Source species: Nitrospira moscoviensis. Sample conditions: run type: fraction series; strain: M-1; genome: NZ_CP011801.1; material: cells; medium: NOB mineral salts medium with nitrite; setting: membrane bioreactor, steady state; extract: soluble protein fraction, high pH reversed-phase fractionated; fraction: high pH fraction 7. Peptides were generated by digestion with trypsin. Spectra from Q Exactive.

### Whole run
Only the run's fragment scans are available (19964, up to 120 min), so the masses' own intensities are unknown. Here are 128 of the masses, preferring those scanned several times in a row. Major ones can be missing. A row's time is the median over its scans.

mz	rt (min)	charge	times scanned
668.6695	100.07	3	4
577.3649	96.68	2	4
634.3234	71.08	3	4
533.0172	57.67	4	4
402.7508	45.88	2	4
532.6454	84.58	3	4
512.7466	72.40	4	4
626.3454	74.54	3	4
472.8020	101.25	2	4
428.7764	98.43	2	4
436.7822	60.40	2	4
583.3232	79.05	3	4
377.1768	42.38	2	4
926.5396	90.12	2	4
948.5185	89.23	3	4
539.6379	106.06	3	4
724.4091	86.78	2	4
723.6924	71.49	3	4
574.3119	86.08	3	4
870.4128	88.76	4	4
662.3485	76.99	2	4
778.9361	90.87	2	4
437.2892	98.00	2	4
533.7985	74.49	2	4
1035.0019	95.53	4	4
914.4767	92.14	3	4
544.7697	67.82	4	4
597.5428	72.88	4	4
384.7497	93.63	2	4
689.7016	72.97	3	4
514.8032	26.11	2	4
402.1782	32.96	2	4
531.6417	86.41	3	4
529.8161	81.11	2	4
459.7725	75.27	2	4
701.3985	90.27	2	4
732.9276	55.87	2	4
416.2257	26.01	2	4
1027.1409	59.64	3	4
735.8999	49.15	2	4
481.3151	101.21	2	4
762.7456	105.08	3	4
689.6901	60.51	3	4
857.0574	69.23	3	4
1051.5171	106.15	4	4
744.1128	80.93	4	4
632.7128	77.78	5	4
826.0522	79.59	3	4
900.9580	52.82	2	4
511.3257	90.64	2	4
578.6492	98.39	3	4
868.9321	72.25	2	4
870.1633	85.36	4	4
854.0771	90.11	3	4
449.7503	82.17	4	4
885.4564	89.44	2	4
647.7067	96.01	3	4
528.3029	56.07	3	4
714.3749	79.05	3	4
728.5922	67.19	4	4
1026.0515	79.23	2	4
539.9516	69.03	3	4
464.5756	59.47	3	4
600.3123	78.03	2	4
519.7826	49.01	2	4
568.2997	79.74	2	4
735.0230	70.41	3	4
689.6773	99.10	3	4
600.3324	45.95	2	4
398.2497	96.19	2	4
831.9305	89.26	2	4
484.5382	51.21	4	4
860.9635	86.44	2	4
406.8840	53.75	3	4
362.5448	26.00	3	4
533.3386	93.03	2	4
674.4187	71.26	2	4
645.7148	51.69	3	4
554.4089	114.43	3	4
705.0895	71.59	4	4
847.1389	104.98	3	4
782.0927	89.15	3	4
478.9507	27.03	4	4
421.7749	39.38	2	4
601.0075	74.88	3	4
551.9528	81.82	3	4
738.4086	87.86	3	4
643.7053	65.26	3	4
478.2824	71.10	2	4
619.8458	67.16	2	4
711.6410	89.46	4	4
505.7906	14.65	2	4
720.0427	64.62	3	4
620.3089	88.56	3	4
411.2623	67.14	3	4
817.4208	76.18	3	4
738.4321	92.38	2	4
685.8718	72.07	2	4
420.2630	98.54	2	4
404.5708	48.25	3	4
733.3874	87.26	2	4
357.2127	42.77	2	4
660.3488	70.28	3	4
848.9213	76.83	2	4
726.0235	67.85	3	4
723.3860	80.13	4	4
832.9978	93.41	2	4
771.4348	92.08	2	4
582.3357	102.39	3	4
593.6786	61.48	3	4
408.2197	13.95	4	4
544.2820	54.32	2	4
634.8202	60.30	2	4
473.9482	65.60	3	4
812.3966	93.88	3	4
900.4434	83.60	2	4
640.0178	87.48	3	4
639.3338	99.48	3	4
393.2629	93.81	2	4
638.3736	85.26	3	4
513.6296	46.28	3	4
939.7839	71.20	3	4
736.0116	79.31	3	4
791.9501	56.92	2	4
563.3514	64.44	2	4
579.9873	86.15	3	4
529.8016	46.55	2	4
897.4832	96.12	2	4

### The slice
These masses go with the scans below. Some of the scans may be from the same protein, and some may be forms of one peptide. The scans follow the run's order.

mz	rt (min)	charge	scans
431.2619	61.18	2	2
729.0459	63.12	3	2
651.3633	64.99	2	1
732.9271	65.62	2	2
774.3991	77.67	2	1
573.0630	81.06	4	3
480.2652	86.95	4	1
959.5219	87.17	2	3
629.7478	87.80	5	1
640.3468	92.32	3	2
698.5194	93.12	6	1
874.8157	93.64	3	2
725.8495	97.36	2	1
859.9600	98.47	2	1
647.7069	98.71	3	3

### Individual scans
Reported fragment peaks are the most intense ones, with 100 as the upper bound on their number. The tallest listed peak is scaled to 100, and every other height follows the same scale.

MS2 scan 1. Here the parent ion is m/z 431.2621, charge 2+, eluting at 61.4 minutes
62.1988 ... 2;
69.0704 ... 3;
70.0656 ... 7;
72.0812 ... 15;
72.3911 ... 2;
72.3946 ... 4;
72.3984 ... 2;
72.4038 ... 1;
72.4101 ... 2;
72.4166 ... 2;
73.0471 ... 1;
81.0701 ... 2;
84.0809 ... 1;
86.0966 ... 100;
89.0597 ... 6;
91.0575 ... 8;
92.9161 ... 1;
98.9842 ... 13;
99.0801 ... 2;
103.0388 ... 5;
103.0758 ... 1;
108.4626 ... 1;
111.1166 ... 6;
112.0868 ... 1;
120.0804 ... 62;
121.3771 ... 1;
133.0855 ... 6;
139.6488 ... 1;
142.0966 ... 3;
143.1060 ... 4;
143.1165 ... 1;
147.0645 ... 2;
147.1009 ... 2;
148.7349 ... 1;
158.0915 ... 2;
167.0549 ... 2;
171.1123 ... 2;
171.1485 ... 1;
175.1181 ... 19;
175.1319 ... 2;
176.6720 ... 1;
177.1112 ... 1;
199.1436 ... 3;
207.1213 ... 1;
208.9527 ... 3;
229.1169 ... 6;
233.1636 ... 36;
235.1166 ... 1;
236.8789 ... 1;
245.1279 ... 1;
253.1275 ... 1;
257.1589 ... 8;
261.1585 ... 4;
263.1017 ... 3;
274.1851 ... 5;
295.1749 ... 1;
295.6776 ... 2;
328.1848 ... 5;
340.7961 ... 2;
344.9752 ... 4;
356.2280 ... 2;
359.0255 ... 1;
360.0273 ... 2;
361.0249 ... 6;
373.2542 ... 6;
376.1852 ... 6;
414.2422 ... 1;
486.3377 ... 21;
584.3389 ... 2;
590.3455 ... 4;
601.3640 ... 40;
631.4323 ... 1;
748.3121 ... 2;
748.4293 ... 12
Interpreted peaks: 72.0812 -> immonium V; 86.0966 -> immonium L/I; 112.0868 -> immonium R-NH3; 120.0804 -> immonium F; 158.0915 -> y(1)-NH3; 171.1485 -> internal VV-CO; 175.1181 -> y(1); 199.1436 -> internal VV; 229.1169 -> internal DL; 233.1636 -> a(2); 257.1589 -> y(2)-NH3; 261.1585 -> b(2); 263.1017 -> internal FD; 274.1851 -> y(2); 328.1848 -> internal DLV; 356.2280 -> y(3)-NH3; 373.2542 -> y(3); 376.1852 -> b(3); 486.3377 -> y(4); 584.3389 -> y(5)-NH3; 601.3640 -> y(5); 748.4293 -> y(6)
Ranked matches:
1) LFDLVVR (99%)
Protein: Putative Heavy metal efflux pump, CzcA family, Acriflavine resistance protein B (NITMOv2_2410, A0A0K2GCY9)

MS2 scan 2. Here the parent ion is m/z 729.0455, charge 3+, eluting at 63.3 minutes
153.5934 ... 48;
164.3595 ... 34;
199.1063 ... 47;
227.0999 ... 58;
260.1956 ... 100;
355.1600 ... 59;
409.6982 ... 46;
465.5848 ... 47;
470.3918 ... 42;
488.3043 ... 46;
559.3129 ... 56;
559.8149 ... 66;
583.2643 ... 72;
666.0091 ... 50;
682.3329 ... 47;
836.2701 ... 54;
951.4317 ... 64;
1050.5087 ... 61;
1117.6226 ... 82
Interpreted peaks: 199.1063 -> internal PE-CO; 227.0999 -> internal PE; 260.1956 -> y(2); 355.1600 -> internal PEQ; 488.3043 -> y(4); 559.3129 -> y(9)++; 559.8149 -> y(9)++ 13C; 583.2643 -> b(5); 682.3329 -> b(6); 951.4317 -> b(9)-H2O; 1050.5087 -> b(10)-H2O; 1117.6226 -> y(9)
Ranked matches:
1) MNTVHVGETVPEQFKLDLK (90%)
Protein: Bacterioferritin (bfrB, A0A0K2G8K8)

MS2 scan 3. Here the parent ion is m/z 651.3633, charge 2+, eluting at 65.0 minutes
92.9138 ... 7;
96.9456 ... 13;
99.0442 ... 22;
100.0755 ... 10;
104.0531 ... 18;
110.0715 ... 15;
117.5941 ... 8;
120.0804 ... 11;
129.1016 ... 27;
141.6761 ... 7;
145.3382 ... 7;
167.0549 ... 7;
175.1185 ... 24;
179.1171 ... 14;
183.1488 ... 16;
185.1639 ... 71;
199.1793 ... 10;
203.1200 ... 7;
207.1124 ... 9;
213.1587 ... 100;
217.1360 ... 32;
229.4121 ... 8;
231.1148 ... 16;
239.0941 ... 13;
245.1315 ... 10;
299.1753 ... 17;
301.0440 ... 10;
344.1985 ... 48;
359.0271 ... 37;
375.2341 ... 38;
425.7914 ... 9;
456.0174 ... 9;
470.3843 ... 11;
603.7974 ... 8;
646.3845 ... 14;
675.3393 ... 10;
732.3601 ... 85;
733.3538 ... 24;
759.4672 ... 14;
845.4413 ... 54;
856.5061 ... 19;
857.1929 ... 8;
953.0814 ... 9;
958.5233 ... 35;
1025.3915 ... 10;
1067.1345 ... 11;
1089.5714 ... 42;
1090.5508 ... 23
Interpreted peaks: 104.0531 -> immonium M; 175.1185 -> y(1); 185.1639 -> a(2); 203.1200 -> internal VM-CO; 213.1587 -> b(2); 217.1360 -> internal ML-CO; 231.1148 -> internal VM; 245.1315 -> internal ML; 344.1985 -> b(3); 375.2341 -> y(3); 675.3393 -> y(6); 732.3601 -> y(7); 845.4413 -> y(8); 958.5233 -> y(9); 1089.5714 -> y(10)
Ranked matches:
1) IVMLLGNADSIR (99%)
Protein: Aspartate--tRNA(Asp/Asn) ligase (aspS, A0A0K2GA72)

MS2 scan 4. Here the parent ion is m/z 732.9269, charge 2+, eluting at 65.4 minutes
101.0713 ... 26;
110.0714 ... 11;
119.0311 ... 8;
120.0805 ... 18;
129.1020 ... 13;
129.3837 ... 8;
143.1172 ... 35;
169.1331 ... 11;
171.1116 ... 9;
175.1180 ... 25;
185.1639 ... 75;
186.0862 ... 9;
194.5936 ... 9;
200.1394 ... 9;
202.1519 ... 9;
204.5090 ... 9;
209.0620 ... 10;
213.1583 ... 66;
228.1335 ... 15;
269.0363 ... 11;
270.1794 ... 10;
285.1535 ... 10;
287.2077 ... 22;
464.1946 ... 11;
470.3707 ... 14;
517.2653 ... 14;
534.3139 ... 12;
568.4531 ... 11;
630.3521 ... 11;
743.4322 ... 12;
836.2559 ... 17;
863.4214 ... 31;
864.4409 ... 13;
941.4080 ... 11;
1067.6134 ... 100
Interpreted peaks: 101.0713 -> immonium Q; 175.1180 -> y(1); 185.1639 -> a(2); 186.0862 -> internal GQ; 200.1394 -> internal NL-CO; 213.1583 -> b(2); 228.1335 -> internal NL; 270.1794 -> b(3); 285.1535 -> internal VGQ; 517.2653 -> y(4); 534.3139 -> y(9)++; 630.3521 -> y(5); 743.4322 -> y(6); 1067.6134 -> y(9)
Ranked matches:
1) LVGQPNLLIQVDR (99%)
Protein: Putative Heavy metal efflux pump, CzcA family, Acriflavine resistance protein B (NITMOv2_2410, A0A0K2GCY9)

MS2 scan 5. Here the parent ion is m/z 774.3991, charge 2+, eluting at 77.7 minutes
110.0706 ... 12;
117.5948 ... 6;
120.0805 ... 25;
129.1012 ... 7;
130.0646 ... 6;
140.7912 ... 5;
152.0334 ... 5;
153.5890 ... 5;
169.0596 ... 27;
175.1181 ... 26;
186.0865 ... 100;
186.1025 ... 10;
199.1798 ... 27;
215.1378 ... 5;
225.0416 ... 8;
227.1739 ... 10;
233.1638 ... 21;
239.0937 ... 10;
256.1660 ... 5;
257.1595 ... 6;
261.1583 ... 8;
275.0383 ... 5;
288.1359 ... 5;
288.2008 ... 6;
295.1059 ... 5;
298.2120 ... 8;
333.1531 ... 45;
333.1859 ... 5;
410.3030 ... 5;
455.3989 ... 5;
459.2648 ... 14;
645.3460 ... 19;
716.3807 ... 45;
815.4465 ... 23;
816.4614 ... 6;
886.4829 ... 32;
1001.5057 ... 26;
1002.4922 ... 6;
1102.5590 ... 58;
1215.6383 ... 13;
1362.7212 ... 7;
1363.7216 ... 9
Interpreted peaks: 120.0805 -> immonium F; 169.0596 -> b(2)-NH3; 175.1181 -> y(1); 186.0865 -> b(2); 215.1378 -> internal IT; 233.1638 -> internal FI-CO; 257.1595 -> y(2)-NH3; 261.1583 -> internal FI; 333.1531 -> b(3); 459.2648 -> y(4); 645.3460 -> y(5); 716.3807 -> y(6); 815.4465 -> y(7); 886.4829 -> y(8); 1001.5057 -> y(9); 1102.5590 -> y(10); 1215.6383 -> y(11); 1362.7212 -> y(12); 1363.7216 -> y(12) 13C
Ranked matches:
1) GQFITDAVAWGQVR (99%)
Protein: Farnesyl-diphosphate farnesyltransferase (NITMOv2_1134, A0A0K2G9E9)

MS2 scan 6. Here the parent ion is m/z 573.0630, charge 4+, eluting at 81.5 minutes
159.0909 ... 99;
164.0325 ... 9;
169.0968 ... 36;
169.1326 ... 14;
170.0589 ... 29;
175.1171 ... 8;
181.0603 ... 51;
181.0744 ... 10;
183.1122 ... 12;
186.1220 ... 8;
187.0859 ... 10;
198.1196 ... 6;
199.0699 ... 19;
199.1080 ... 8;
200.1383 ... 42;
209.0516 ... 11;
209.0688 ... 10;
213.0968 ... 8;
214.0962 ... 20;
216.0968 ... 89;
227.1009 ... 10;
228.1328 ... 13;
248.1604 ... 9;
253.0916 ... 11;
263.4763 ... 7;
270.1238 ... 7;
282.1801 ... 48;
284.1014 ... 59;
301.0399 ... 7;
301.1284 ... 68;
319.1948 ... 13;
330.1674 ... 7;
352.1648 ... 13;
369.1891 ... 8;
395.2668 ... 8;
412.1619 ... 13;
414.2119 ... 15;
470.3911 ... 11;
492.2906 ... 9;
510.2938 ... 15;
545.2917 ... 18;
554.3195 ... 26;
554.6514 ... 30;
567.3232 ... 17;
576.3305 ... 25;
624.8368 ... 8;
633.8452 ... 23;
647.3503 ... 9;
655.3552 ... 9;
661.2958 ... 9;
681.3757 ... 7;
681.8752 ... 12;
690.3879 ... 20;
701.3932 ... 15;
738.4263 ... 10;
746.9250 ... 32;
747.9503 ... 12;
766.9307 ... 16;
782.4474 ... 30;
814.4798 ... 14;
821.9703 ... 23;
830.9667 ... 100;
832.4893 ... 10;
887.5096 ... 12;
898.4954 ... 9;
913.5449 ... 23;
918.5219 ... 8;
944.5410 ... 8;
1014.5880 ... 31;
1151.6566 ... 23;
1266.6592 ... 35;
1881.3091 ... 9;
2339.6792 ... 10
Interpreted peaks: 159.0909 -> immonium W; 169.0968 -> internal PA; 199.0699 -> b(2)-NH3; 199.1080 -> internal PE-CO; 200.1383 -> internal NL-CO; 216.0968 -> b(2); 227.1009 -> internal PE; 228.1328 -> internal NL; 248.1604 -> y(2); 253.0916 -> internal DH; 282.1801 -> internal LPA; 301.1284 -> internal WN; 319.1948 -> y(3); 395.2668 -> internal LPAL; 414.2119 -> internal WNL; 510.2938 -> internal PALID; 545.2917 -> y(5); 554.3195 -> y(15)+++; 554.6514 -> y(15)+++ 13C; 567.3232 -> y(10)-H2O++; 576.3305 -> y(10)++; 624.8368 -> y(11)-H2O++; 633.8452 -> y(11)++; 647.3503 -> internal PALIDH; 681.3757 -> b(18)+++; 681.8752 -> y(12)-NH3++; 690.3879 -> y(12)++; 701.3932 -> y(6); 738.4263 -> y(13)-NH3++; 746.9250 -> y(13)++; 782.4474 -> y(14)++; 814.4798 -> y(7); 821.9703 -> y(15)-H2O++; 830.9667 -> y(15)++; 887.5096 -> y(16)++; 913.5449 -> y(8); 944.5410 -> y(17)++; 1014.5880 -> y(9); 1151.6566 -> y(10); 1266.6592 -> y(11)
Ranked matches:
1) SQWNLPALIDHTVLRPEATK (99%)
Protein: Deoxyribose-phosphate aldolase (deoC, A0A0K2GE71)

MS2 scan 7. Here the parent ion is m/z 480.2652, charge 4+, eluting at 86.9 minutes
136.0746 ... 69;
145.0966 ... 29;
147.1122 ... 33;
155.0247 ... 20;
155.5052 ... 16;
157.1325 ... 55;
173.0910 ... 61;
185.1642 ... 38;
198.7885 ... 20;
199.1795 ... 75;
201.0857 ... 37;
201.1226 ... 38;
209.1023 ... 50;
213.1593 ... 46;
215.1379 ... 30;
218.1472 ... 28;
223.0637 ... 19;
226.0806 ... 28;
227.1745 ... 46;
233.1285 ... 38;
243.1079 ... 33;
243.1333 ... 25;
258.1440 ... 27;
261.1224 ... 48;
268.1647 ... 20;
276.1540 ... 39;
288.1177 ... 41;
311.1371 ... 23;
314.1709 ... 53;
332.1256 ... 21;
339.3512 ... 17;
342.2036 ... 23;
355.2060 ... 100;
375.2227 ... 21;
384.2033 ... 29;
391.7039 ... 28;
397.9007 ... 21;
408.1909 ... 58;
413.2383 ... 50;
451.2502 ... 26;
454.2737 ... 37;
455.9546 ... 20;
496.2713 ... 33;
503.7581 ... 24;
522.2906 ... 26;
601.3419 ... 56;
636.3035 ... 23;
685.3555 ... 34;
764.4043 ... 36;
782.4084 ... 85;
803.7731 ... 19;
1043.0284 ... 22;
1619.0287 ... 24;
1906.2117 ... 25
Interpreted peaks: 136.0746 -> immonium Y; 147.1122 -> y(1); 199.1795 -> a(2); 201.1226 -> y(5)+++; 218.1472 -> y(2); 227.1745 -> b(2); 288.1177 -> internal TAD; 355.2060 -> y(3); 384.2033 -> internal FVH; 454.2737 -> y(4); 496.2713 -> b(5)-H2O; 503.7581 -> y(8)++; 601.3419 -> y(5); 764.4043 -> y(6)
Ranked matches:
1) ILTADLTAINQYFVHAK (99%)
Protein: Bacterioferritin (bfrB, A0A0K2G8K8)

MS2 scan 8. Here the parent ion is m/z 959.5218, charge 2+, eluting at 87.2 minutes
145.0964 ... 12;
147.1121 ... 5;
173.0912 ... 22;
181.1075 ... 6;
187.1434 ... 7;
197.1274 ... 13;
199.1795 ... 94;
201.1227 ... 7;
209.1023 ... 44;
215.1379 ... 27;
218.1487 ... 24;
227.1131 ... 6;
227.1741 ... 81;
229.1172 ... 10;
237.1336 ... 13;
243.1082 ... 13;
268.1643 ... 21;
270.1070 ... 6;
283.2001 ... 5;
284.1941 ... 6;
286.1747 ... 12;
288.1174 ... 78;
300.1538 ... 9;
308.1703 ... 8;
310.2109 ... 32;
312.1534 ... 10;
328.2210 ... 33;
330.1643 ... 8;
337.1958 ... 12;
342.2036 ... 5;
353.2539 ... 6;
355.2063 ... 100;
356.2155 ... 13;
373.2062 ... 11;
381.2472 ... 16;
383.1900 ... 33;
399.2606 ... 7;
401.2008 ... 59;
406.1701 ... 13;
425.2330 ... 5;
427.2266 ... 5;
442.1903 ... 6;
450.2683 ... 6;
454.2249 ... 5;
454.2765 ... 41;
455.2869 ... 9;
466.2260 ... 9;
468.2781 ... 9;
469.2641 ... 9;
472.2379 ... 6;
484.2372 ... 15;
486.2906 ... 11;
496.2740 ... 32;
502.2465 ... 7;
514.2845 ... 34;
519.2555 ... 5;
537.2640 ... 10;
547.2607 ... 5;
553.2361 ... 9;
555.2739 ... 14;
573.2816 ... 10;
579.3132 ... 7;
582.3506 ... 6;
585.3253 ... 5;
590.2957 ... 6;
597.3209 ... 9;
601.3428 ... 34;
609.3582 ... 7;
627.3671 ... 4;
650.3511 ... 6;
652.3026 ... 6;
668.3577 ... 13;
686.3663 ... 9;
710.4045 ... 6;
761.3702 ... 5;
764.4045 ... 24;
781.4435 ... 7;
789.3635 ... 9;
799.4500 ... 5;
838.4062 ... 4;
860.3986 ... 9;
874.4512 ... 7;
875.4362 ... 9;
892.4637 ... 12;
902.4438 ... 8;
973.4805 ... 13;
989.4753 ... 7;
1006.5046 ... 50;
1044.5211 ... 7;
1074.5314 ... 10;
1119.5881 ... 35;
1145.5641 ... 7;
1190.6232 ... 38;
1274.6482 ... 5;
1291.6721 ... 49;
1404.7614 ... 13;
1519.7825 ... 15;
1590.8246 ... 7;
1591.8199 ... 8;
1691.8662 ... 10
Same neutral mass as scan 7, in a different charge state and at about the same time. The peaks in common include that scan's b(2), y(1), y(2), y(3), y(4), y(5) and y(6).
Interpreted peaks: 145.0964 -> internal TA-CO; 147.1121 -> y(1); 173.0912 -> internal TA; 181.1075 -> internal HA-CO; 187.1434 -> internal LT-CO; 197.1274 -> internal LT-H2O; 199.1795 -> a(2); 201.1227 -> y(2)-NH3; 209.1023 -> internal HA; 215.1379 -> internal LT; 218.1487 -> y(2); 227.1741 -> b(2); 229.1172 -> internal DL; 237.1336 -> internal VH; 243.1082 -> internal NQ; 268.1643 -> internal LTA-H2O; 270.1070 -> internal TAD-H2O; 286.1747 -> internal LTA; 288.1174 -> internal TAD; 300.1538 -> internal ADL; 308.1703 -> internal VHA; 310.2109 -> b(3)-H2O; 312.1534 -> internal DLT-H2O; 328.2210 -> b(3); 330.1643 -> internal DLT; 337.1958 -> y(3)-H2O; 355.2063 -> y(3); 381.2472 -> b(4)-H2O; 399.2606 -> b(4); 401.2008 -> internal LTAD; 406.1701 -> internal NQY; 427.2266 -> internal AINQ; 454.2765 -> y(4); 486.2906 -> a(5); 496.2740 -> b(5)-H2O; 514.2845 -> b(5); 519.2555 -> internal INQY; 547.2607 -> internal YFVH; 553.2361 -> internal NQYF; 601.3428 -> y(5); 609.3582 -> b(6)-H2O; 627.3671 -> b(6); 710.4045 -> b(7)-H2O; 764.4045 -> y(6); 781.4435 -> b(8)-H2O; 799.4500 -> b(8); 875.4362 -> y(7)-NH3; 892.4637 -> y(7); 989.4753 -> y(8)-NH3; 1006.5046 -> y(8); 1119.5881 -> y(9); 1190.6232 -> y(10); 1274.6482 -> y(11)-NH3; 1291.6721 -> y(11); 1404.7614 -> y(12); 1519.7825 -> y(13); 1590.8246 -> y(14); 1591.8199 -> y(14) 13C; 1691.8662 -> y(15)
Ranked matches:
1) ILTADLTAINQYFVHAK (99%)
Protein: Bacterioferritin (bfrB, A0A0K2G8K8)

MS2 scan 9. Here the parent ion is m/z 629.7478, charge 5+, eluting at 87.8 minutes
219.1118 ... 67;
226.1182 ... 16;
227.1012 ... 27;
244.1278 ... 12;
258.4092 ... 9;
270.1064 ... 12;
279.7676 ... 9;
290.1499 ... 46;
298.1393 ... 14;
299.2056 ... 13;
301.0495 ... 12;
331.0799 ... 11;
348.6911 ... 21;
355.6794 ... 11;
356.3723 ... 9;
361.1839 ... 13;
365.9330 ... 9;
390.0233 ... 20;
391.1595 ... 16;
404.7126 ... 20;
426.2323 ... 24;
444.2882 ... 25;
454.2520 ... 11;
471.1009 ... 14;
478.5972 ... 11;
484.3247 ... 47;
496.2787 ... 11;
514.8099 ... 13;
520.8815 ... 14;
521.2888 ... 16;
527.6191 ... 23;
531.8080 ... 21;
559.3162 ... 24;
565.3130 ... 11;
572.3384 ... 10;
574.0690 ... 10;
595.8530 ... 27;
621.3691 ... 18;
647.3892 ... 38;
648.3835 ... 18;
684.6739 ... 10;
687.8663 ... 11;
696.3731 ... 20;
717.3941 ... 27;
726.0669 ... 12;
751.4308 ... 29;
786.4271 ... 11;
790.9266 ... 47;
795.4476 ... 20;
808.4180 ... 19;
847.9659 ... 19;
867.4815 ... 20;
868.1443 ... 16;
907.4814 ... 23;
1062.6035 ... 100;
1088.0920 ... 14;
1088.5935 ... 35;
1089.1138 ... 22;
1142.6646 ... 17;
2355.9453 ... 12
Interpreted peaks: 219.1118 -> b(2); 227.1012 -> internal PE; 244.1278 -> internal DK; 270.1064 -> internal PGD; 290.1499 -> b(3); 298.1393 -> internal PEA; 348.6911 -> y(6)++; 361.1839 -> b(4); 391.1595 -> internal FGAD; 426.2323 -> internal PEAK; 444.2882 -> y(4); 478.5972 -> y(14)+++; 527.6191 -> y(15)+++; 531.8080 -> y(10)++; 559.3162 -> y(5); 565.3130 -> y(16)+++; 595.8530 -> y(11)++; 696.3731 -> y(6); 717.3941 -> y(14)++; 790.9266 -> y(15)++; 795.4476 -> y(7); 847.9659 -> b(17)-NH3++; 867.4815 -> y(25)+++; 1062.6035 -> y(10); 1088.0920 -> y(21)++
Ranked matches:
1) AFAAALPEAKPGDLVLFGADKPAVVHDVLGR (90%)
Protein: Aspartate--tRNA(Asp/Asn) ligase (aspS, A0A0K2GA72)

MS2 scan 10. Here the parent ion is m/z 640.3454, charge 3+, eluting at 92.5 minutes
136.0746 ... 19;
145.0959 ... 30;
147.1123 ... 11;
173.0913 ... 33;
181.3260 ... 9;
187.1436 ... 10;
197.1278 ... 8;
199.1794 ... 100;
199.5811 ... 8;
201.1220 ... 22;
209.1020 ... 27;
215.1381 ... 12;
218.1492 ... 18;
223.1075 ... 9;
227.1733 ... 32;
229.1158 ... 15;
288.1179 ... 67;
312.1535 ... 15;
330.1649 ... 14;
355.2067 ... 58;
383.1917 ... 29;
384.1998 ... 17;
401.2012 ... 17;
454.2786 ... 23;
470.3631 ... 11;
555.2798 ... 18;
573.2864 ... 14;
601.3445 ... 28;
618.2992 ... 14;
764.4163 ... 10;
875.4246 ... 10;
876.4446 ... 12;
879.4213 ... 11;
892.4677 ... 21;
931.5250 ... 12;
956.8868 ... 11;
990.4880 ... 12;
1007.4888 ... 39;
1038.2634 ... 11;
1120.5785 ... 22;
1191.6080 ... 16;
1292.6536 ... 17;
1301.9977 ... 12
Relative to scan 7, the neutral mass is about 0.98 Da heavier. Recurring here: that scan's b(2), y(1), y(2), y(3), y(4), y(5) and y(6).
Interpreted peaks: 136.0746 -> immonium Y; 145.0959 -> internal TA-CO; 147.1123 -> y(1); 173.0913 -> internal TA; 187.1436 -> internal LT-CO; 197.1278 -> internal LT-H2O; 199.1794 -> a(2); 201.1220 -> y(2)-NH3; 209.1020 -> internal HA; 215.1381 -> internal LT; 218.1492 -> y(2); 227.1733 -> b(2); 229.1158 -> internal DL; 288.1179 -> internal TAD; 312.1535 -> internal DLT-H2O; 330.1649 -> internal DLT; 355.2067 -> y(3); 384.1998 -> internal FVH; 401.2012 -> internal LTAD; 454.2786 -> y(4); 601.3445 -> y(5); 764.4163 -> y(6); 875.4246 -> y(7)-NH3; 892.4677 -> y(7); 1007.4888 -> y(8); 1120.5785 -> y(9); 1191.6080 -> y(10); 1292.6536 -> y(11)
Ranked matches:
1) ILTADLTAIN(deam)QYFVHAK (98%)
Protein: Bacterioferritin (bfrB, A0A0K2G8K8)

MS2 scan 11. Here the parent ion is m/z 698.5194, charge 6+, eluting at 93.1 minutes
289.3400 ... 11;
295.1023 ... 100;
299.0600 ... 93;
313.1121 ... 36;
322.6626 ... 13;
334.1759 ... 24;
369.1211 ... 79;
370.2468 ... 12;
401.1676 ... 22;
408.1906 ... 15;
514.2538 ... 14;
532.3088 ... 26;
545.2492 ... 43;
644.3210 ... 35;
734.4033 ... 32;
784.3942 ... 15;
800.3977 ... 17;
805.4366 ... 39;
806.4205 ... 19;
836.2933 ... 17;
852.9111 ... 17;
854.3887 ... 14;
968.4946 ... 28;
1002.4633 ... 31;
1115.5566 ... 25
Interpreted peaks: 322.6626 -> y(5)++; 408.1906 -> y(3); 545.2492 -> y(4); 644.3210 -> y(5); 800.3977 -> y(7); 1002.4633 -> y(9); 1115.5566 -> y(10)
Ranked matches:
1) MNTVHVGETVPEQFKLDLKAEQEM(ox)LALLSDGVVHC(cam)TK selected as M+3 (35%)
2) M(ox)NTVHVGETVPEQFKLDLKAEQEMLALLSDGVVHC(cam)TK selected as M+3 (20%)
The doubt is over which residue is modified.
Protein: Bacterioferritin (bfrB, A0A0K2G8K8), if the peptide is right

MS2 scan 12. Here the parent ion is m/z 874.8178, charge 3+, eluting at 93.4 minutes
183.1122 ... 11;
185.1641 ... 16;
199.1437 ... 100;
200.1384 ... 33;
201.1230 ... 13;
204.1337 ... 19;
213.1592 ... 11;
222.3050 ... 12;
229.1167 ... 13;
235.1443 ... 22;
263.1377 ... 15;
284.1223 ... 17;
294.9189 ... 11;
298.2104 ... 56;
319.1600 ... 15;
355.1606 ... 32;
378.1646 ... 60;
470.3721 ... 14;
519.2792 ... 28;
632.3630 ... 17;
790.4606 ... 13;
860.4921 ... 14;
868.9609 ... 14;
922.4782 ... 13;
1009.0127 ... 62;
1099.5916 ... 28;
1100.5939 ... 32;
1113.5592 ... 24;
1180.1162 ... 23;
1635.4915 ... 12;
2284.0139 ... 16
Interpreted peaks: 199.1437 -> b(2); 204.1337 -> y(2); 284.1223 -> internal PGE; 298.2104 -> b(3); 319.1600 -> y(3); 355.1606 -> internal PGEA; 519.2792 -> y(5); 632.3630 -> y(6); 1099.5916 -> y(11); 1100.5939 -> y(11) 13C
Ranked matches:
1) VVVLPLTSHVDSLYPGEALITVDGK (90%)
Protein: mRNA interferase (NITMOv2_3294, A0A0K2GGD1)

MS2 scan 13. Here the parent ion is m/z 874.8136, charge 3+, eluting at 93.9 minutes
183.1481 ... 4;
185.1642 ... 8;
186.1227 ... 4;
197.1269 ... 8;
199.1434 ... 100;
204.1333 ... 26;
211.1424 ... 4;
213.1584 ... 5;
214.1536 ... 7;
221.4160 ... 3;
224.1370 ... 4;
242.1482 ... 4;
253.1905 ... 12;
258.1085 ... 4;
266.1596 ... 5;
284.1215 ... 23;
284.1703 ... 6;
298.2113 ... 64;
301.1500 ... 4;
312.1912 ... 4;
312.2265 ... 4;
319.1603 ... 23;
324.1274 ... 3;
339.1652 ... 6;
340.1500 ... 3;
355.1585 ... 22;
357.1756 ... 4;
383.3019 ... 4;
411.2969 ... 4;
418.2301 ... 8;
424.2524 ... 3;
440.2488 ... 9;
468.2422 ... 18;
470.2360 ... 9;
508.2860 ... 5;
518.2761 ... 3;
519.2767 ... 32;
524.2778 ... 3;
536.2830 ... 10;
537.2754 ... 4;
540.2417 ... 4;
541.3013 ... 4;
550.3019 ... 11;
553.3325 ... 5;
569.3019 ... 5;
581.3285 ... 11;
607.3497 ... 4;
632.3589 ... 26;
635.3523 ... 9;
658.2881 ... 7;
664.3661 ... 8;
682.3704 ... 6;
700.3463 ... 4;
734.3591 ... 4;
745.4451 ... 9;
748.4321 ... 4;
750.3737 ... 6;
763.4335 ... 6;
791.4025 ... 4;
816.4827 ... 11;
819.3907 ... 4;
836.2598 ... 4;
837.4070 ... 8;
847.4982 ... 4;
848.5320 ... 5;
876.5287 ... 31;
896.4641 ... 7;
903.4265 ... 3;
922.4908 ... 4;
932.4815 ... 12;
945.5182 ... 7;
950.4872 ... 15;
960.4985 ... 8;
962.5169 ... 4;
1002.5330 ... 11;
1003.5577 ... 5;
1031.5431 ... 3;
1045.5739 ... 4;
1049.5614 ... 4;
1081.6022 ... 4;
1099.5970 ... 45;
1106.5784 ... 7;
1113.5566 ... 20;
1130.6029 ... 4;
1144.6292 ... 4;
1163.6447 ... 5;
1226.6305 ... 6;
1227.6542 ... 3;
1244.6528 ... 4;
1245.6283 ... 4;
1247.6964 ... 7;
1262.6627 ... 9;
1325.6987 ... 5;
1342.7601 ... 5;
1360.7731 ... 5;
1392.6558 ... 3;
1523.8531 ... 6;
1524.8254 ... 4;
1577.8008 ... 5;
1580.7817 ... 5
Same precursor as scan 12 and at about the same time. Recurring here: scan 12's b(2), b(3), y(2), y(3), y(5), y(6) and y(11).
Interpreted peaks: 183.1481 -> internal LP-CO; 185.1642 -> internal VL-CO; 186.1227 -> y(2)-H2O; 199.1434 -> b(2); 204.1333 -> y(2); 211.1424 -> internal LP; 213.1584 -> internal VL; 258.1085 -> internal GEA; 284.1215 -> internal PGE; 298.2113 -> b(3); 301.1500 -> y(3)-H2O; 312.1912 -> internal PLT; 312.2265 -> internal VVL; 319.1603 -> y(3); 355.1585 -> internal PGEA; 383.3019 -> a(4); 411.2969 -> b(4); 418.2301 -> y(4); 468.2422 -> internal PGEAL; 519.2767 -> y(5); 536.2830 -> internal PLTSH; 541.3013 -> y(11)-H2O++; 550.3019 -> y(11)++; 581.3285 -> internal PGEALI; 632.3589 -> y(6); 635.3523 -> internal PLTSHV; 745.4451 -> y(7); 816.4827 -> y(8); 945.5182 -> y(9); 1002.5330 -> y(10); 1099.5970 -> y(11); 1106.5784 -> y(21)++; 1244.6528 -> y(12)-H2O; 1245.6283 -> y(12)-NH3; 1247.6964 -> b(12); 1262.6627 -> y(12); 1342.7601 -> b(13)-H2O; 1360.7731 -> b(13); 1523.8531 -> b(14); 1577.8008 -> y(15)
Ranked matches:
1) VVVLPLTSHVDSLYPGEALITVDGK (99%)
Protein: mRNA interferase (NITMOv2_3294, A0A0K2GGD1)

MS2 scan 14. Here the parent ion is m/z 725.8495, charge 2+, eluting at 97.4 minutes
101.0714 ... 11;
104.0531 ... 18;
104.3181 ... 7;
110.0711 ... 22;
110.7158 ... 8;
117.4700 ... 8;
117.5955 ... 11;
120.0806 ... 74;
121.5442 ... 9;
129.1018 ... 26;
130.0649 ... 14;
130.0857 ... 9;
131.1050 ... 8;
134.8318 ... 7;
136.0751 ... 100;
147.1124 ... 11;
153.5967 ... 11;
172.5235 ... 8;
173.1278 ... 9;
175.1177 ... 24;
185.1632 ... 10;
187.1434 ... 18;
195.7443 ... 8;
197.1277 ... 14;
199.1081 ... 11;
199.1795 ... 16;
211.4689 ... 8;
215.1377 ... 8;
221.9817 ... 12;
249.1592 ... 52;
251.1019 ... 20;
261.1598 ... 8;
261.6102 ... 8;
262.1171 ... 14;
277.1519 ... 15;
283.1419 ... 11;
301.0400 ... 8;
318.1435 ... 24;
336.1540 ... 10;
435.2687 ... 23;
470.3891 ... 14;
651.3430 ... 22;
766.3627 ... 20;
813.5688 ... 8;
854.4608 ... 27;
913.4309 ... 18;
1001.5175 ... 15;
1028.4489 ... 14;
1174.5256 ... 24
Interpreted peaks: 120.0806 -> immonium F; 136.0751 -> immonium Y; 175.1177 -> y(1); 249.1592 -> a(2); 261.1598 -> internal IF; 262.1171 -> internal FN; 277.1519 -> b(2); 435.2687 -> y(3); 651.3430 -> y(5); 766.3627 -> y(6); 913.4309 -> y(7); 1174.5256 -> y(9)
Ranked matches:
1) IYFNFDTDIFR (99%)
Protein: Putative Heavy metal efflux pump, CzcA family, Acriflavine resistance protein B (NITMOv2_2410, A0A0K2GCY9)

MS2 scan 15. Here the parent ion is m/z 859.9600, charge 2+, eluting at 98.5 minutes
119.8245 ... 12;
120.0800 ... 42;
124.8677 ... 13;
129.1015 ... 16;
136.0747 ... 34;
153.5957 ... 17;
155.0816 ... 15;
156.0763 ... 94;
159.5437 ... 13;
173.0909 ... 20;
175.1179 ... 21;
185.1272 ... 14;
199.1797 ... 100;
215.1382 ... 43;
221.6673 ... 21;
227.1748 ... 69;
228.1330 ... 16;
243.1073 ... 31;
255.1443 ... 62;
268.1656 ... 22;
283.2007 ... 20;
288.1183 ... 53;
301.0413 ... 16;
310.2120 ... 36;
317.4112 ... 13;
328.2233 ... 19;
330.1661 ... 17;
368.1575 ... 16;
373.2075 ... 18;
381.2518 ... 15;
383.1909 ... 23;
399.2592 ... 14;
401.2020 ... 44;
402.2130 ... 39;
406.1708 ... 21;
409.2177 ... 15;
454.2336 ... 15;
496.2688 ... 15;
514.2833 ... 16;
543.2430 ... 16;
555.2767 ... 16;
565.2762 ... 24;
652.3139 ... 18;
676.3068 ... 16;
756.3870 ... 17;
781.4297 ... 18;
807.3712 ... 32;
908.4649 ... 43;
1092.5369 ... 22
Compared with scan 8, this peptide measures about 199.12 Da lighter. Shared peaks include that scan's b(2), b(3), b(4) and b(5). Shifted by that mass: scan 8's y(5) to 402.2130 (y(3) here), y(6) to 565.2762 (y(4) here), y(8) to 807.3712 (y(6) here), y(11) to 1092.5369 (y(9) here).
Interpreted peaks: 120.0800 -> immonium F; 136.0747 -> immonium Y; 155.0816 -> internal TA-H2O; 156.0763 -> y(1); 173.0909 -> internal TA; 185.1272 -> internal AI; 199.1797 -> a(2); 215.1382 -> internal LT; 227.1748 -> b(2); 228.1330 -> internal IN; 243.1073 -> internal NQ; 255.1443 -> y(2); 288.1183 -> internal TAD; 310.2120 -> b(3)-H2O; 328.2233 -> b(3); 330.1661 -> internal DLT; 381.2518 -> b(4)-H2O; 399.2592 -> b(4); 401.2020 -> internal LTAD; 402.2130 -> y(3); 406.1708 -> internal NQY; 514.2833 -> b(5); 565.2762 -> y(4); 652.3139 -> y(11)-NH3++; 676.3068 -> y(5)-NH3; 807.3712 -> y(6); 1092.5369 -> y(9)
Ranked matches:
1) ILTADLTAINQYFVH (99%)
Protein: Bacterioferritin (bfrB, A0A0K2G8K8)

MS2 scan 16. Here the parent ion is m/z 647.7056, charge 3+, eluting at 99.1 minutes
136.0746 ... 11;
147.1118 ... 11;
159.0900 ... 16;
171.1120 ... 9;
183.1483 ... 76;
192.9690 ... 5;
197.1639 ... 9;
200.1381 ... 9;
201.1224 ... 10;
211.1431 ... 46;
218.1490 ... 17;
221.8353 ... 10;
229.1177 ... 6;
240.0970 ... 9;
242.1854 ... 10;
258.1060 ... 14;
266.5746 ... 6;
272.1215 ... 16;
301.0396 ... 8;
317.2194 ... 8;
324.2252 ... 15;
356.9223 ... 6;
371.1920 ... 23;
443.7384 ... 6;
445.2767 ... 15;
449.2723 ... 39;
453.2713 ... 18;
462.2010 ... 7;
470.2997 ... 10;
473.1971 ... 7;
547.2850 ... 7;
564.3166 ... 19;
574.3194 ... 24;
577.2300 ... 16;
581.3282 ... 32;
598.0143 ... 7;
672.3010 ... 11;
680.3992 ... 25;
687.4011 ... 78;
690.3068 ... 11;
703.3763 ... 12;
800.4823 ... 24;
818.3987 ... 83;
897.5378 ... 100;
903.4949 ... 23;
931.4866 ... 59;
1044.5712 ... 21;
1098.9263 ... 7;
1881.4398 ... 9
Interpreted peaks: no ion series assigned
Ranked matches: none found

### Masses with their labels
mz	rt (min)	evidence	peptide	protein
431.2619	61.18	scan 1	LFDLVVR	Putative Heavy metal efflux pump, CzcA family, Acriflavine resistance protein B (A0A0K2GCY9)
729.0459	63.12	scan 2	MNTVHVGETVPEQFKLDLK	bfrB
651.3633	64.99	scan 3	IVMLLGNADSIR	aspS
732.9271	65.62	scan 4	LVGQPNLLIQVDR	Putative Heavy metal efflux pump, CzcA family, Acriflavine resistance protein B (A0A0K2GCY9)
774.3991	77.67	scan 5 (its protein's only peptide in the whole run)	GQFITDAVAWGQVR	Farnesyl-diphosphate farnesyltransferase (A0A0K2G9E9) (rests on one peptide)
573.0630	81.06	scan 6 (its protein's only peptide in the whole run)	SQWNLPALIDHTVLRPEATK	deoC (rests on one peptide)
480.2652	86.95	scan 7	ILTADLTAINQYFVHAK	bfrB
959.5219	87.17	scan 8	ILTADLTAINQYFVHAK	bfrB
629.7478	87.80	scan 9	AFAAALPEAKPGDLVLFGADKPAVVHDVLGR	aspS
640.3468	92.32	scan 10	ILTADLTAIN(deam)QYFVHAK	bfrB
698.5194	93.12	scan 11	MNTVHVGETVPEQFKLDLKAEQEM(ox)LALLSDGVVHC(cam)TK selected as M+3 (only a guess)	bfrB, if the peptide is right
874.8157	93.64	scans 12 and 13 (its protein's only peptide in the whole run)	VVVLPLTSHVDSLYPGEALITVDGK	mRNA interferase (A0A0K2GGD1) (rests on one peptide)
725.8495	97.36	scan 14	IYFNFDTDIFR	Putative Heavy metal efflux pump, CzcA family, Acriflavine resistance protein B (A0A0K2GCY9)
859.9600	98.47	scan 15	ILTADLTAINQYFVH	bfrB
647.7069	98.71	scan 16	no label	-

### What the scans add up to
- Scans 1, 4 and 14: 3 peptides of Putative Heavy metal efflux pump, CzcA family, Acriflavine resistance protein B (NITMOv2_2410, A0A0K2GCY9). These scans cover residues 95-105, 705-717 and 752-758 of its 1025 residues.
- Scans 2, 7, 8, 10 and 15: 3 peptides of Bacterioferritin (bfrB, A0A0K2G8K8). These scans cover residues 14-30 and 74-92 of its 158 residues. Scan 11 may belong here too.
- Scans 3 and 9: 2 peptides of Aspartate--tRNA(Asp/Asn) ligase (aspS, A0A0K2GA72). These scans cover residues 377-407 and 538-549 of its 587 residues.